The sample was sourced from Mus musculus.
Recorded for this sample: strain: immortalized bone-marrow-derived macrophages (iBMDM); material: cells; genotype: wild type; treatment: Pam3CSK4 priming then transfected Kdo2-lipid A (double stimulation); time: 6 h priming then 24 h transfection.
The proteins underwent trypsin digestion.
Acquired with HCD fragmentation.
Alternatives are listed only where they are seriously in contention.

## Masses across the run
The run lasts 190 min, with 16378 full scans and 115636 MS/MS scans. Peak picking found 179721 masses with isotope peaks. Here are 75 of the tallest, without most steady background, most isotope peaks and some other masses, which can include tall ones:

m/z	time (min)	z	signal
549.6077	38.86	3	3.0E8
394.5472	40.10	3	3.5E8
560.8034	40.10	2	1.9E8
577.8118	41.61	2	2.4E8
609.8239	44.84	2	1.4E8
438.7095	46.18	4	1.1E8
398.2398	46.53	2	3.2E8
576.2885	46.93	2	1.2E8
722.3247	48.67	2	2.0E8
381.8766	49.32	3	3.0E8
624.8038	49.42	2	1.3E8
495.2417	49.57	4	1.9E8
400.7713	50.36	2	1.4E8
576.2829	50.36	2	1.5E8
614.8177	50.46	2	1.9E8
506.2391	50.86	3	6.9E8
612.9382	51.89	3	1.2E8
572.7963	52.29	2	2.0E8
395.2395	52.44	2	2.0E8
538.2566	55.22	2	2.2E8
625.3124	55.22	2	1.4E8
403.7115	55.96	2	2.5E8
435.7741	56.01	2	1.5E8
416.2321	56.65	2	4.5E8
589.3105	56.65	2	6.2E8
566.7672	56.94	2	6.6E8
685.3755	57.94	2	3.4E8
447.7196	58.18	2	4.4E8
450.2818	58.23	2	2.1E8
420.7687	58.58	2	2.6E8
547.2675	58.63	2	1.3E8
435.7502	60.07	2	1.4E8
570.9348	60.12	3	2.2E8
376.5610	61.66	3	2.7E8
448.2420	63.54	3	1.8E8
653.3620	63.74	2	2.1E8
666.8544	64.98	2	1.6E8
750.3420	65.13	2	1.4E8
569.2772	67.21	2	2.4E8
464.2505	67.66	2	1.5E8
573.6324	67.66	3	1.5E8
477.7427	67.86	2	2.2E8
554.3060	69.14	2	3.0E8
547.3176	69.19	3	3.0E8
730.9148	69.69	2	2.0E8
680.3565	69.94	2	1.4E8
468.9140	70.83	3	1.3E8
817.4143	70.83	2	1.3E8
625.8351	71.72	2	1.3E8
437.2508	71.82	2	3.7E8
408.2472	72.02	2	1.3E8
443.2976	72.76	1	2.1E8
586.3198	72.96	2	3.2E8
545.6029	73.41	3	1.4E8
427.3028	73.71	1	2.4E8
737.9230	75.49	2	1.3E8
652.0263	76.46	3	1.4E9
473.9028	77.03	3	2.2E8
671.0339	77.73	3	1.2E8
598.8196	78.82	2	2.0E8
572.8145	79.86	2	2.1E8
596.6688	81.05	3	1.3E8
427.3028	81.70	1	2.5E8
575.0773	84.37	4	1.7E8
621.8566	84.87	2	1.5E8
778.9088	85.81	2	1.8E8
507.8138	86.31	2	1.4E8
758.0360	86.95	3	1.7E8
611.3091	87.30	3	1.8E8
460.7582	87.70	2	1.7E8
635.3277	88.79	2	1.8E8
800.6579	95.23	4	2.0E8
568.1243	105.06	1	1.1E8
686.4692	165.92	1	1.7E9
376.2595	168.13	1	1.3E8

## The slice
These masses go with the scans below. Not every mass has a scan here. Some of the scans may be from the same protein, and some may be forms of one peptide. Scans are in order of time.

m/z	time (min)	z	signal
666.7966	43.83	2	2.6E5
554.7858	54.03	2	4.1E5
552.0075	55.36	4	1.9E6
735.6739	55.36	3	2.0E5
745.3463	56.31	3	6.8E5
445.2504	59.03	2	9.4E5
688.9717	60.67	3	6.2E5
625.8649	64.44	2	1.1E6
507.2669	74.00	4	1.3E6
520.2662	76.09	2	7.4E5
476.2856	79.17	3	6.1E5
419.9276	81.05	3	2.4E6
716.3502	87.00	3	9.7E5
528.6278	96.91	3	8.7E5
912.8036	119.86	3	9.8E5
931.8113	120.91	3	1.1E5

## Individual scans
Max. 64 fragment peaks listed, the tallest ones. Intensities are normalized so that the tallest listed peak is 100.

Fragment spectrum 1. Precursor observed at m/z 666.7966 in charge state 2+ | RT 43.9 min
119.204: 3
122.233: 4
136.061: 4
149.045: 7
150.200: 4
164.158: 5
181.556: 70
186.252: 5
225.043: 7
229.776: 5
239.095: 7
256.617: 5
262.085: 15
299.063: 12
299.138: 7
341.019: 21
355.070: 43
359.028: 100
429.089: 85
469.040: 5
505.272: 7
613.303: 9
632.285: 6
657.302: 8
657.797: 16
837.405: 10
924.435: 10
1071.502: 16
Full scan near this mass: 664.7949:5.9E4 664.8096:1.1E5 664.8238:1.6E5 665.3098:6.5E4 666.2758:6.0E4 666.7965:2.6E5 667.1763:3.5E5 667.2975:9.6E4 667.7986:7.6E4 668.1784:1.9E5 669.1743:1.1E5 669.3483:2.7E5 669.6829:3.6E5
Candidates, best first:
  NM(ox)FSSSGTSVSGR - 0.90
Source protein: Nuclear pore complex protein Nup153 (Nup153, E9Q3G8)
Labelled peaks:
mz,ion
262.085,b2
505.272,y5
837.405,y9
924.435,y10
1071.502,y11

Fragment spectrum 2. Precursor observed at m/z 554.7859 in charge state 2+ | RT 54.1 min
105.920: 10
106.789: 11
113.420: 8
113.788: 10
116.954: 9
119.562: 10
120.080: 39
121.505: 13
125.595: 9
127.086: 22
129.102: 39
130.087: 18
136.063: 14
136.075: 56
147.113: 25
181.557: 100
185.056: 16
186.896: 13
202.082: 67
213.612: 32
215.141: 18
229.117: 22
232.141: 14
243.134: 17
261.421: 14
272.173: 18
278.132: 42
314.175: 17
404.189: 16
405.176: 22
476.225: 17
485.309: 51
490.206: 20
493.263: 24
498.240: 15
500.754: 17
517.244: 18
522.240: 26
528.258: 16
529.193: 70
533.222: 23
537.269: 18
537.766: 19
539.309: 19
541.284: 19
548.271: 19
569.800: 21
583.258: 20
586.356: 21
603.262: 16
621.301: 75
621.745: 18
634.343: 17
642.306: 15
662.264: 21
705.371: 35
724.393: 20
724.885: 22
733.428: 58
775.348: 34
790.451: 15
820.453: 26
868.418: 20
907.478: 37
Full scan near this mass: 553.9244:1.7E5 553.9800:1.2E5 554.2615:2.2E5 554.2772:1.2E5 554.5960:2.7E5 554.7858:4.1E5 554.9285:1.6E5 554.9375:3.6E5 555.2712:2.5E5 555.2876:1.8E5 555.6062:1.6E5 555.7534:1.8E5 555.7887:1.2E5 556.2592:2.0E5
Candidates, best first:
  SNSSFTPLQK - 0.99
Source protein: U3 small nucleolar RNA-associated protein 25 homolog (Utp25, Q8BTT6)
Labelled peaks:
mz,ion
120.080,immonium F
129.102,y1-H2O
130.087,y1-NH3
147.113,y1
185.056,b2-NH3
202.082,b2
485.309,y4
586.356,y5
733.428,y6
820.453,y7
907.478,y8

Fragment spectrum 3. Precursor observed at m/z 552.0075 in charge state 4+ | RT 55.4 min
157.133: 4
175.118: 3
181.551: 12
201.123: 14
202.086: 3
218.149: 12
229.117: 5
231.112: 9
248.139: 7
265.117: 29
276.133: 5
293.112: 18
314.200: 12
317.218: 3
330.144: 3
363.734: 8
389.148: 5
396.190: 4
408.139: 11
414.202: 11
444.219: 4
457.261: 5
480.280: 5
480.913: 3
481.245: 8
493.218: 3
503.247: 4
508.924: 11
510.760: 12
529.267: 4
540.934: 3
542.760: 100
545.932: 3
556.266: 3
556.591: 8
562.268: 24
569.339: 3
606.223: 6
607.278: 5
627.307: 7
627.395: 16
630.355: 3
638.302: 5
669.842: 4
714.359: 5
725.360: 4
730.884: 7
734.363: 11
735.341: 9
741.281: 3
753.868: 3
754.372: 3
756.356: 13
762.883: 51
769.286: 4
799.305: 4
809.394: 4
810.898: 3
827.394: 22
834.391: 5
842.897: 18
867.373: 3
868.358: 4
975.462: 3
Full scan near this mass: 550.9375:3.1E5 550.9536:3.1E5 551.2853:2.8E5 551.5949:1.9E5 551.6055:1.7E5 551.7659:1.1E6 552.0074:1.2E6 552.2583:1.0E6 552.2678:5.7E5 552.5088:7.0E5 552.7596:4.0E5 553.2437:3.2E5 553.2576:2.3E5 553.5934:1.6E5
Candidates, best first:
  YEDIC(cam)PSTHNM(ox)DVPNIKR - 0.90
Source protein: Eukaryotic translation initiation factor 5A-1 (Eif5a, P63242) (or a close relative)
Labelled peaks:
mz,ion
175.118,y1
265.117,a2
293.112,b2
314.200,y5^2
363.734,y6^2
389.148,int DIC(cam)
408.139,b3
508.924,y13^3
562.268,y14^3
627.395,y5
638.302,y16^3
714.359,y12^2
730.884,y13-CH4SO^2
754.372,y13-NH3^2
762.883,y13^2
810.898,y14-CH4SO^2
834.391,y14-NH3^2
842.897,y14^2
Further peaks fit a co-eluting peptide: QFAEM(ox)YVAK, 2+, precursor 551.77. Ions: y2 218.149, b2 276.133, y3 317.218, y4 480.280, y6 756.356, y7 827.394

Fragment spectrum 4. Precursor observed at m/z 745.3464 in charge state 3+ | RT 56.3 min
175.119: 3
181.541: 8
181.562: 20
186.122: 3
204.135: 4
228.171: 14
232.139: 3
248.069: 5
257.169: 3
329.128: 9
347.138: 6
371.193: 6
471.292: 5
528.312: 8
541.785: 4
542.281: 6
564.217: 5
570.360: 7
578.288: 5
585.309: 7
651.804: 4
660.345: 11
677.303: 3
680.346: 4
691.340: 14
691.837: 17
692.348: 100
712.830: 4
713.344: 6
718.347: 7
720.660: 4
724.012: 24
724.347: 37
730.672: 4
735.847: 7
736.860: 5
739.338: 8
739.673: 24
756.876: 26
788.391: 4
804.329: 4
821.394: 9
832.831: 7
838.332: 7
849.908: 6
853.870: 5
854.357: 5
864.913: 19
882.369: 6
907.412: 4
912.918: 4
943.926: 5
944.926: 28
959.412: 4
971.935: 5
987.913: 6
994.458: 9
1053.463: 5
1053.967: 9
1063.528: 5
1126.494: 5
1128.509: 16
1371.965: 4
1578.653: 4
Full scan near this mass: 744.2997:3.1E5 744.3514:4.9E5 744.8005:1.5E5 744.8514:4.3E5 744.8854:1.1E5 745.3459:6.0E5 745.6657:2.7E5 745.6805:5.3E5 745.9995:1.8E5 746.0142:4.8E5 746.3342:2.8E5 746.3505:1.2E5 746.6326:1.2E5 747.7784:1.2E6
Candidates, best first:
  KYEDIC(cam)PSTH(cam)NM(ox)DVPNIK - 0.25
  KYEDIC(cam)PSTHNM(ox)D(cam)VPNIK - 0.10
The site of the modification is ambiguous.
Source protein: Eukaryotic translation initiation factor 5A-1 (Eif5a, P63242) (or a close relative), if the peptide is right
Labelled peaks, taking the likeliest candidate:
mz,ion
471.292,y4
570.360,y5
713.344,y12^2
724.012,prec-CH4SO^3
724.347,prec-CH4SO^3 iso1
739.338,prec-H2O^3
739.673,prec-NH3^3
832.831,b13^2
849.908,y14^2
882.369,b14^2
907.412,y15^2
971.935,y16^2
987.913,b16^2
1053.463,y17^2
1053.967,y17^2 iso1

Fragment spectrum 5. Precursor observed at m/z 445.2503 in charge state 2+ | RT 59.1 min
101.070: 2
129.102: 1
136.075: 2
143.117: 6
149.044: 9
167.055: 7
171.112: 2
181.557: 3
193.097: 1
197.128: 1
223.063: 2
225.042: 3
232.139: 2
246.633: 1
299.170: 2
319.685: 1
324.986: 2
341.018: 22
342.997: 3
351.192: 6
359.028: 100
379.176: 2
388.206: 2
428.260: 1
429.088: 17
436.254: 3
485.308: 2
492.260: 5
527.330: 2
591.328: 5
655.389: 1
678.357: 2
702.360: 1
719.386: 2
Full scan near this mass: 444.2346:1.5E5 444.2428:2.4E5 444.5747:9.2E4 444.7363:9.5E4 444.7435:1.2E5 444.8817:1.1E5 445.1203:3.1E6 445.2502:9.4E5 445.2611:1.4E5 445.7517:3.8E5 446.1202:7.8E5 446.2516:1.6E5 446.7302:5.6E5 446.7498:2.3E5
Candidates, best first:
  GLQVLM(ox)GR - 0.90
Source protein: Cytoplasmic FMR1-interacting protein 1 (Cyfip1, Q7TMB8) (or a close relative)
Labelled peaks:
mz,ion
101.070,immonium Q
143.117,a2
171.112,b2
232.139,y2
246.633,y4^2
299.170,b3
379.176,y3
428.260,y4-CH4SO
492.260,y4
527.330,y5-CH4SO
591.328,y5
655.389,y6-CH4SO
702.360,y6-NH3
719.386,y6

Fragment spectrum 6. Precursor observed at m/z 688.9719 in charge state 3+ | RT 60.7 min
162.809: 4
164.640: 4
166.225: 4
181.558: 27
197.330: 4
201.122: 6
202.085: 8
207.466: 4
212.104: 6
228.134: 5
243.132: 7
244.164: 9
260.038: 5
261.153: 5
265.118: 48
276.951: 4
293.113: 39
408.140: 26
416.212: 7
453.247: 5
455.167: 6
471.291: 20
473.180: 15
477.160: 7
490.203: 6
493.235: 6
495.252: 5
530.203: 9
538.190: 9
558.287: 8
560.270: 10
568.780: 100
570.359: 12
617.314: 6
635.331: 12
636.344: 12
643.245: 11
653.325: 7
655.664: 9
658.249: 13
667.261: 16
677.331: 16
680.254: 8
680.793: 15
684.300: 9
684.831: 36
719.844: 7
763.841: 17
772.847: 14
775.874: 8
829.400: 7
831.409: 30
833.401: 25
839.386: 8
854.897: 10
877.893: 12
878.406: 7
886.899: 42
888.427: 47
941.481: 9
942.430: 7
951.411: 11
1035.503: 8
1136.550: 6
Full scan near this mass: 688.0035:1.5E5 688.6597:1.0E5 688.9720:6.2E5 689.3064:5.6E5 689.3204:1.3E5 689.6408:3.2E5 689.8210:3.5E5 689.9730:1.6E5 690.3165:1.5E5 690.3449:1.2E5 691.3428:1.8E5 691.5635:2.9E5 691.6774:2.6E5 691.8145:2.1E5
Candidates, best first:
  YEDIC(cam)PSTHNM(diox)DVPNIK - 0.35
Source protein: Eukaryotic translation initiation factor 5A-1 (Eif5a, P63242) (or a close relative), if the peptide is right
Labelled peaks:
mz,ion
265.118,a2
293.113,b2
408.140,b3
471.291,y4
570.359,y5
763.841,y13-H2O^2
772.847,y13^2
877.893,y15-H2O^2
886.899,y15^2
951.411,y16^2

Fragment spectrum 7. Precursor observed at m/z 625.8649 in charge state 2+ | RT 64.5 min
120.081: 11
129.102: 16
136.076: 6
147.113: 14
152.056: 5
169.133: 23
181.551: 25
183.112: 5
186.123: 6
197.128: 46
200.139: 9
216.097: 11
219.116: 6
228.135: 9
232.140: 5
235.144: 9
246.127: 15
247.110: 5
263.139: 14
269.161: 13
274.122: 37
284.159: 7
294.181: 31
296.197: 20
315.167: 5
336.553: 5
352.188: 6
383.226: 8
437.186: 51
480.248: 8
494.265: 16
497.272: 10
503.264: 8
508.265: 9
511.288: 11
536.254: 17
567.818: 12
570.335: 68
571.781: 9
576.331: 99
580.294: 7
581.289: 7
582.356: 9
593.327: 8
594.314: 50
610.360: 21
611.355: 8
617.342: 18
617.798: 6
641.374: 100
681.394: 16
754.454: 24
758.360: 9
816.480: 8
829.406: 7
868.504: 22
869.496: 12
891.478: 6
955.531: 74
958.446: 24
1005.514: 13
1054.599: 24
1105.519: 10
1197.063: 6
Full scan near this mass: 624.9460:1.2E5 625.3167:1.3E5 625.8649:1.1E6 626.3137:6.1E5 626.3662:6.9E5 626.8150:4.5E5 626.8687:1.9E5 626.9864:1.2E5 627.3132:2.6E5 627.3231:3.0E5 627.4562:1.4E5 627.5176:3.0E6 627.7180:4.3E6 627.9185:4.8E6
Candidates, best first:
  VPVSNIAPAAVGR - 0.99
Source protein: Pyridoxal-dependent decarboxylase domain-containing protein 1 (Pdxdc1, Q99K01)
Labelled peaks:
mz,ion
169.133,a2
197.128,b2
200.139,int NI-CO
228.135,int NI
232.140,y2
284.159,int PVS
296.197,b3
315.167,int SNI
383.226,b4
480.248,b5-NH3
497.272,b5
511.288,int PVSNI
567.818,y12-NH3^2
570.335,y6
576.331,y12^2
593.327,b6-NH3
610.360,b6
617.342,prec-NH3^2
641.374,y7
681.394,b7
754.454,y8
868.504,y9
955.531,y10
1054.599,y11

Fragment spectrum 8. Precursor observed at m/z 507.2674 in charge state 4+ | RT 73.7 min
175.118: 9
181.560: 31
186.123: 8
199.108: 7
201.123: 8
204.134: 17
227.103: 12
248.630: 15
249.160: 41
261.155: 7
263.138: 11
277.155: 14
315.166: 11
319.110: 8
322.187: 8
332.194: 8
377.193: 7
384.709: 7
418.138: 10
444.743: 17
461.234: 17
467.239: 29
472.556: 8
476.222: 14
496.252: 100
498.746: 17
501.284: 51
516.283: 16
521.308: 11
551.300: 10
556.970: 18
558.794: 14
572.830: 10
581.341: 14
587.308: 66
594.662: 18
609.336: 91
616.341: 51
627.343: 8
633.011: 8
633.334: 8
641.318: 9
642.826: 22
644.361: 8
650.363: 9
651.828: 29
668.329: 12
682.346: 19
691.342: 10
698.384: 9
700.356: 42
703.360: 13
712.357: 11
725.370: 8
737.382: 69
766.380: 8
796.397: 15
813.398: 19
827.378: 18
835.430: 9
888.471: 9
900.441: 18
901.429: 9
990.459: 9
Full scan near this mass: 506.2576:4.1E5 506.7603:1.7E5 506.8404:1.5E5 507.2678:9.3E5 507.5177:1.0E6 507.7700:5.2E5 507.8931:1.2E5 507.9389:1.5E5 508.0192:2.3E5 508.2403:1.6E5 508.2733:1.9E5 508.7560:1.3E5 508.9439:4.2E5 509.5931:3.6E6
Candidates, best first: unknown

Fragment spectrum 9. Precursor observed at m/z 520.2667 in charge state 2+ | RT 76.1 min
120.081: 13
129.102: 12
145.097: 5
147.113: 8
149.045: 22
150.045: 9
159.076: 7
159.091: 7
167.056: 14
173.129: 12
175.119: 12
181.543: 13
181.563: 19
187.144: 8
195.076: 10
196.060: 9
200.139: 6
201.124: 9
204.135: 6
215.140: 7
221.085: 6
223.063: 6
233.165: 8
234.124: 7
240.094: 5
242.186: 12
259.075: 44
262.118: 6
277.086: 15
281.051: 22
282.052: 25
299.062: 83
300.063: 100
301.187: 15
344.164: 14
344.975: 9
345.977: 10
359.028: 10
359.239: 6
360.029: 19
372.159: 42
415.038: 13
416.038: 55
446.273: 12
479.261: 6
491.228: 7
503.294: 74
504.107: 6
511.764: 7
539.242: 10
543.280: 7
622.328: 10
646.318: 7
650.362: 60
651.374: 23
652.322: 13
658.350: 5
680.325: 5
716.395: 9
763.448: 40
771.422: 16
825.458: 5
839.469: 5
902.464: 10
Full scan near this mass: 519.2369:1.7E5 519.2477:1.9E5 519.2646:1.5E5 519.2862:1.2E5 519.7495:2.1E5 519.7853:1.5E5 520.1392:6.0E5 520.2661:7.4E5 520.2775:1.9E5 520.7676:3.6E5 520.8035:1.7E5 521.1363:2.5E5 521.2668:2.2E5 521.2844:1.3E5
Candidates, best first:
  EM(ox)LFGSLAR - 0.99
Source protein: Nardilysin (Nrdc, Q8BHG1)
Labelled peaks:
mz,ion
120.081,immonium F
175.119,y1
259.075,b2-H2O
277.086,b2
359.239,y3
372.159,b3-H2O
446.273,y4
503.294,y5
650.362,y6
763.448,y7

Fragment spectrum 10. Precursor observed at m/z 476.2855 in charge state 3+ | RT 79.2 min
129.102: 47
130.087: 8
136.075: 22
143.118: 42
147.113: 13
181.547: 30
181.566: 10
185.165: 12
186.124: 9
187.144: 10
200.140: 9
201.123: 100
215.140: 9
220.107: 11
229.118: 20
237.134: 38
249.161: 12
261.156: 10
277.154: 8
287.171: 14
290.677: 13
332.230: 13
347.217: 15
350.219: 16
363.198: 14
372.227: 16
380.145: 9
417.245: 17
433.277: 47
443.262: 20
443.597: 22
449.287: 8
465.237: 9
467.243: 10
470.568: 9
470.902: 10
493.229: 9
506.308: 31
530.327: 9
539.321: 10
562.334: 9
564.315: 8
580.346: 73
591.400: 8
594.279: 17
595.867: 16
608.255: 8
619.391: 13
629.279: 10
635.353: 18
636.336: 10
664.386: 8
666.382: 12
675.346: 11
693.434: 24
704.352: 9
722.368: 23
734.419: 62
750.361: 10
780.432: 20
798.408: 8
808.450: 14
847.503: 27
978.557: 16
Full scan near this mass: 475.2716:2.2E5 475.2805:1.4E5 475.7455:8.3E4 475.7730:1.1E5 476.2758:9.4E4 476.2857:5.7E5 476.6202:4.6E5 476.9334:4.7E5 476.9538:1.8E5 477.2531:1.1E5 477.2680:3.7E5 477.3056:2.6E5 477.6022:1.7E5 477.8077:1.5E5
Candidates, best first:
  VHLVGIDIFTGKK - 0.99
Source protein: Eukaryotic translation initiation factor 5A-1 (Eif5a, P63242) (or a close relative)
Labelled peaks:
mz,ion
129.102,y1-H2O
130.087,y1-NH3
147.113,y1
186.124,int GK
201.123,int ID-CO
229.118,int ID
237.134,b2
287.171,int TGK
290.677,y5^2
332.230,y3
347.217,y6^2
350.219,b3
433.277,y4
443.262,y12^3
443.597,y12^3 iso1
449.287,b4
506.308,b5
539.321,y10^2
562.334,y5-H2O
580.346,y5
591.400,a6
595.867,y11^2
619.391,b6
664.386,y12^2
693.434,y6
734.419,b7
808.450,y7
847.503,b8
978.557,y9

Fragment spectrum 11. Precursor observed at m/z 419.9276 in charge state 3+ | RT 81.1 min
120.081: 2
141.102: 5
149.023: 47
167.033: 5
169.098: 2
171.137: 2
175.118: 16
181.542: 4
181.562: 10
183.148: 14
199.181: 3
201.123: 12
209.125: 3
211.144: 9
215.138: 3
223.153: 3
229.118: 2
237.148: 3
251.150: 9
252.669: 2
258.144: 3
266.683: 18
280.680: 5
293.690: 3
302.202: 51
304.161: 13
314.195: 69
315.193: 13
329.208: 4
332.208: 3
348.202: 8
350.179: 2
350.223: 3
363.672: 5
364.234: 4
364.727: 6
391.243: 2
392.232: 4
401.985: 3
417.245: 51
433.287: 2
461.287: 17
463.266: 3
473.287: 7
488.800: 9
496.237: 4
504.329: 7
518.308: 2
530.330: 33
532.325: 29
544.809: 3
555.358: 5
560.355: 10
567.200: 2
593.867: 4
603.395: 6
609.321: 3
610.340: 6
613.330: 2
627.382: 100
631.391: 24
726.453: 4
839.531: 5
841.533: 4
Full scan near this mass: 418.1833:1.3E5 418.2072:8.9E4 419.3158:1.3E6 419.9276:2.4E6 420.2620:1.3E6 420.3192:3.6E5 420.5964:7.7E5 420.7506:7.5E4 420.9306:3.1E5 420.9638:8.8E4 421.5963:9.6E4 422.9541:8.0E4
Candidates, best first:
  APLHLVPLIER - 0.99
Source protein: Cytoplasmic FMR1-interacting protein 1 (Cyfip1, Q7TMB8) (or a close relative)
Labelled peaks:
mz,ion
141.102,a2
169.098,b2
175.118,y1
183.148,int PL-CO
209.125,y3^2
211.144,int PL
223.153,int LH-CO
251.150,int LH
304.161,y2
314.195,y5^2
348.202,int PLH
364.234,int LHL
364.727,b7^2
417.245,y3
461.287,int PLHL
488.800,y8^2
504.329,a5
530.330,y4
532.325,b5
560.355,int PLHLV
593.867,y10^2
603.395,a6
627.382,y5
631.391,b6
726.453,y6
839.531,y7
841.533,b8

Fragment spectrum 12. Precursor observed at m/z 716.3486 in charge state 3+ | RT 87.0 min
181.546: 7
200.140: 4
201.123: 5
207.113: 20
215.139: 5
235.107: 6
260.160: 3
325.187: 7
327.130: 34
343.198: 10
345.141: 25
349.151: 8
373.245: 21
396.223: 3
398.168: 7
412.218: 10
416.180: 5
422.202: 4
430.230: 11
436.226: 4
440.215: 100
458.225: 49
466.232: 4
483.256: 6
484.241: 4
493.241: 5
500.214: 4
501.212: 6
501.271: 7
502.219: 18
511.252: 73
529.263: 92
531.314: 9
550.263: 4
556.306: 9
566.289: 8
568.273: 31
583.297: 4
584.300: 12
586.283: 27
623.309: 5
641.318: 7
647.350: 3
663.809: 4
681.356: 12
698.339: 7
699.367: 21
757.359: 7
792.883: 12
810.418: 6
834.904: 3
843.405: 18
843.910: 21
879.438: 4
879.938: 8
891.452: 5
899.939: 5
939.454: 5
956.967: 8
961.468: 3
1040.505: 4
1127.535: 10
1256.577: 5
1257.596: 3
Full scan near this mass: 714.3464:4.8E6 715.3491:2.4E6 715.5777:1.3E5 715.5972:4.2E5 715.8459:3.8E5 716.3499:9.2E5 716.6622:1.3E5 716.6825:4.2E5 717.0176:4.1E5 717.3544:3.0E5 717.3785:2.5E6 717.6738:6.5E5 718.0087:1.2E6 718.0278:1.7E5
Candidates, best first:
  SFNLTAGSLESTEYTYVHK - 0.90
Source protein: Pyridoxal-dependent decarboxylase domain-containing protein 1 (Pdxdc1, Q99K01)
Labelled peaks:
mz,ion
207.113,a2
235.107,b2
349.151,b3
647.350,y5
757.359,y13^2
792.883,y14^2
810.418,y6
843.405,y15^2
843.910,y15^2 iso1
891.452,b9
899.939,y16^2
939.454,y7
956.967,y17^2
1040.505,y8
1127.535,y9
1256.577,y10

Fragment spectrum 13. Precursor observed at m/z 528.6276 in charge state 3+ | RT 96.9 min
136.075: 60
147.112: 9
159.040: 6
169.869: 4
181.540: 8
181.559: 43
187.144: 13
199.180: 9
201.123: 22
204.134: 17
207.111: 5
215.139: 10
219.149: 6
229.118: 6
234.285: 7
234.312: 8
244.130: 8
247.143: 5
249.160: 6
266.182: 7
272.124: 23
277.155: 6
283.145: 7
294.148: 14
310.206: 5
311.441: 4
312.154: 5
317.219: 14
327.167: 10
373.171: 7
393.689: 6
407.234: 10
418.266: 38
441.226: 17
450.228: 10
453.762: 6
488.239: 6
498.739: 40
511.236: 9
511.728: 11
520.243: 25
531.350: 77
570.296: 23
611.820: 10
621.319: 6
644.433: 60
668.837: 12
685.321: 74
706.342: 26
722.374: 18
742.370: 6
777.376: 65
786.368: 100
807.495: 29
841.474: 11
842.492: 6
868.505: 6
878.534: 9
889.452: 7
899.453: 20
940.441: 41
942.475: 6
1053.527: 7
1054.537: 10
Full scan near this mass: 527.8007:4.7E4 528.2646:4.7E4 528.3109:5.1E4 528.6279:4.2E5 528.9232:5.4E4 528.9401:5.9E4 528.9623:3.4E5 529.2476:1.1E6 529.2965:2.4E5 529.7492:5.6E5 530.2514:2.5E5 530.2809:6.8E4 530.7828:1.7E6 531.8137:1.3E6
Candidates, best first:
  KDFVSEAYLITLGK - 0.50
  KDFVSEAYLLTLGK - 0.50
The I/L forms fit the peaks equally well.
Source protein: Cytoplasmic FMR1-interacting protein 1 (Cyfip1, Q7TMB8) (or a close relative)
Labelled peaks, taking the likeliest candidate:
mz,ion
136.075,immonium Y
147.112,y1
187.144,int IT-CO
201.123,y4-NH3^2
204.134,y2
215.139,int IT
219.149,int FV-CO
244.130,b2
247.143,int FV
249.160,int YL-CO
266.182,y5^2
277.155,int YL
317.219,y3
418.266,y4
531.350,y5
644.433,y6
706.342,b6
777.376,b7
807.495,y7
878.534,y8
940.441,b8
1053.527,b9

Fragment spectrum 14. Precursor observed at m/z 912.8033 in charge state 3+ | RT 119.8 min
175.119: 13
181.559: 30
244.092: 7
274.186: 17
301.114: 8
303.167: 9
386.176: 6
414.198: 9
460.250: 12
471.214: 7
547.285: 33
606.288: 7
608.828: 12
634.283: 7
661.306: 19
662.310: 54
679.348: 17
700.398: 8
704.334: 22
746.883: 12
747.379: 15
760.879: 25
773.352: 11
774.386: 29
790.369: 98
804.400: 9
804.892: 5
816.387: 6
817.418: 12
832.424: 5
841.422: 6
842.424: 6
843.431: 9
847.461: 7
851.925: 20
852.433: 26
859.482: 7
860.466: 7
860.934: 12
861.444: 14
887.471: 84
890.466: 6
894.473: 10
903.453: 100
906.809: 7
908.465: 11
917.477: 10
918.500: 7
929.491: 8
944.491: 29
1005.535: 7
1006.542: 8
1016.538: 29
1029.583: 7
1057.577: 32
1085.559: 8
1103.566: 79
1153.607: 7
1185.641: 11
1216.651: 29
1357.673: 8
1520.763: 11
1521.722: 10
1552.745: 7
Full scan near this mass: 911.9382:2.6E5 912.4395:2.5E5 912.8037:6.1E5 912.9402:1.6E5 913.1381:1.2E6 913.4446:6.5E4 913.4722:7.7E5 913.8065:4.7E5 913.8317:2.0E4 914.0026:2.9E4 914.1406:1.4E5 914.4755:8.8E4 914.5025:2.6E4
Candidates, best first:
  RNDFQLIGIQDGYLSLLQDSGEVR - 0.99
Source protein: Eukaryotic translation initiation factor 5A-1 (Eif5a, P63242)
Labelled peaks:
mz,ion
175.119,y1
244.092,int QD
274.186,y2
301.114,int QDG
386.176,b3
414.198,int GIQD
460.250,y4
547.285,y5
608.828,y11^2
661.306,b5
662.310,y6
679.348,b12^2
760.879,b13^2
773.352,y7-NH3
774.386,b6
790.369,y7
817.418,b14^2
851.925,b15-H2O^2
852.433,b15-NH3^2
859.482,a7
860.934,b15^2
861.444,b15^2 iso1
887.471,b7
903.453,y8
906.809,prec-H2O^3
908.465,b16-H2O^2
917.477,b16^2
944.491,b8
1016.538,y9
1029.583,a9
1057.577,b9
1085.559,y10-H2O
1103.566,y10
1185.641,b10
1216.651,y11
1357.673,b12
1520.763,b13

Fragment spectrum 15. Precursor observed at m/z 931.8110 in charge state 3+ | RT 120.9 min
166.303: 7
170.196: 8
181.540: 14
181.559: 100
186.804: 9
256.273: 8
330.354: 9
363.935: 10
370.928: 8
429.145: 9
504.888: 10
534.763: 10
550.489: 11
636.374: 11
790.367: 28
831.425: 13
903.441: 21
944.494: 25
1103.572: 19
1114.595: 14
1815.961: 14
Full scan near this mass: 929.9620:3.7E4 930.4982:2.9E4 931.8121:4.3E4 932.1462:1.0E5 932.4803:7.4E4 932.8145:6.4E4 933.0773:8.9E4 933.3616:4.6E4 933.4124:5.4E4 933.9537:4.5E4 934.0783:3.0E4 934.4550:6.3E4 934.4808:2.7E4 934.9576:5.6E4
Candidates, best first:
  (cam)-RNDFQLIGIQDGYLSLLQDSGEVR - 0.20
  RND(cam)FQLIGIQDGYLSLLQDSGEVR - 0.10
The site of the modification is ambiguous.
Source protein: Eukaryotic translation initiation factor 5A-1 (Eif5a, P63242), if the peptide is right
Labelled peaks, taking the likeliest candidate:
mz,ion
790.367,y7
831.425,b6
903.441,y8
944.494,b7
1103.572,y10
1114.595,b9

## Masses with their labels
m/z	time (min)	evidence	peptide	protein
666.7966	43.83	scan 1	NM(ox)FSSSGTSVSGR	Nup153
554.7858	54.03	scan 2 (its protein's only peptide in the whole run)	SNSSFTPLQK	Utp25 (rests on one peptide)
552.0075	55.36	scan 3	YEDIC(cam)PSTHNM(ox)DVPNIKR	Eif5a (or a close relative)
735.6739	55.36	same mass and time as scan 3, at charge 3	YEDIC(cam)PSTHNM(ox)DVPNIKR	Eif5a (or a close relative)
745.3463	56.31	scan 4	KYEDIC(cam)PSTH(cam)NM(ox)DVPNIK (only a guess)	Eif5a (or a close relative), if the peptide is right
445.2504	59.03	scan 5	GLQVLM(ox)GR	Cyfip1 (or a close relative)
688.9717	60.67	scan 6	YEDIC(cam)PSTHNM(diox)DVPNIK (only a guess)	Eif5a (or a close relative), if the peptide is right
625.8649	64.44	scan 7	VPVSNIAPAAVGR	Pdxdc1
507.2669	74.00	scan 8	unassigned	-
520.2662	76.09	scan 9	EM(ox)LFGSLAR	Nrdc
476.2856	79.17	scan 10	VHLVGIDIFTGKK	Eif5a (or a close relative)
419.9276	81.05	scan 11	APLHLVPLIER	Cyfip1 (or a close relative)
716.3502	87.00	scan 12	SFNLTAGSLESTEYTYVHK	Pdxdc1
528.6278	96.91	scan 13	KDFVSEAYLITLGK (I or L uncertain)	Cyfip1 (or a close relative)
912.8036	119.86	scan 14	RNDFQLIGIQDGYLSLLQDSGEVR	Eif5a
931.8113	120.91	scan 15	(cam)-RNDFQLIGIQDGYLSLLQDSGEVR (only a guess)	Eif5a, if the peptide is right

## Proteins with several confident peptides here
- Scans 3, 10 and 14: 3 peptides of Eukaryotic translation initiation factor 5A-1 (Eif5a, P63242). These scans cover residues 56-109 of its 154 residues. 2 of the peptides could also come from a close relative. Scans 4, 6 and 15 may belong here too.
- Scans 5, 11 and 13: 3 peptides of Cytoplasmic FMR1-interacting protein 1 (Cyfip1, Q7TMB8). These scans cover residues 150-163, 460-467 and 1055-1065 of its 1253 residues. Each could also come from a close relative.
- Scans 7 and 12: 2 peptides of Pyridoxal-dependent decarboxylase domain-containing protein 1 (Pdxdc1, Q99K01). These scans cover residues 408-420 and 662-680 of its 787 residues.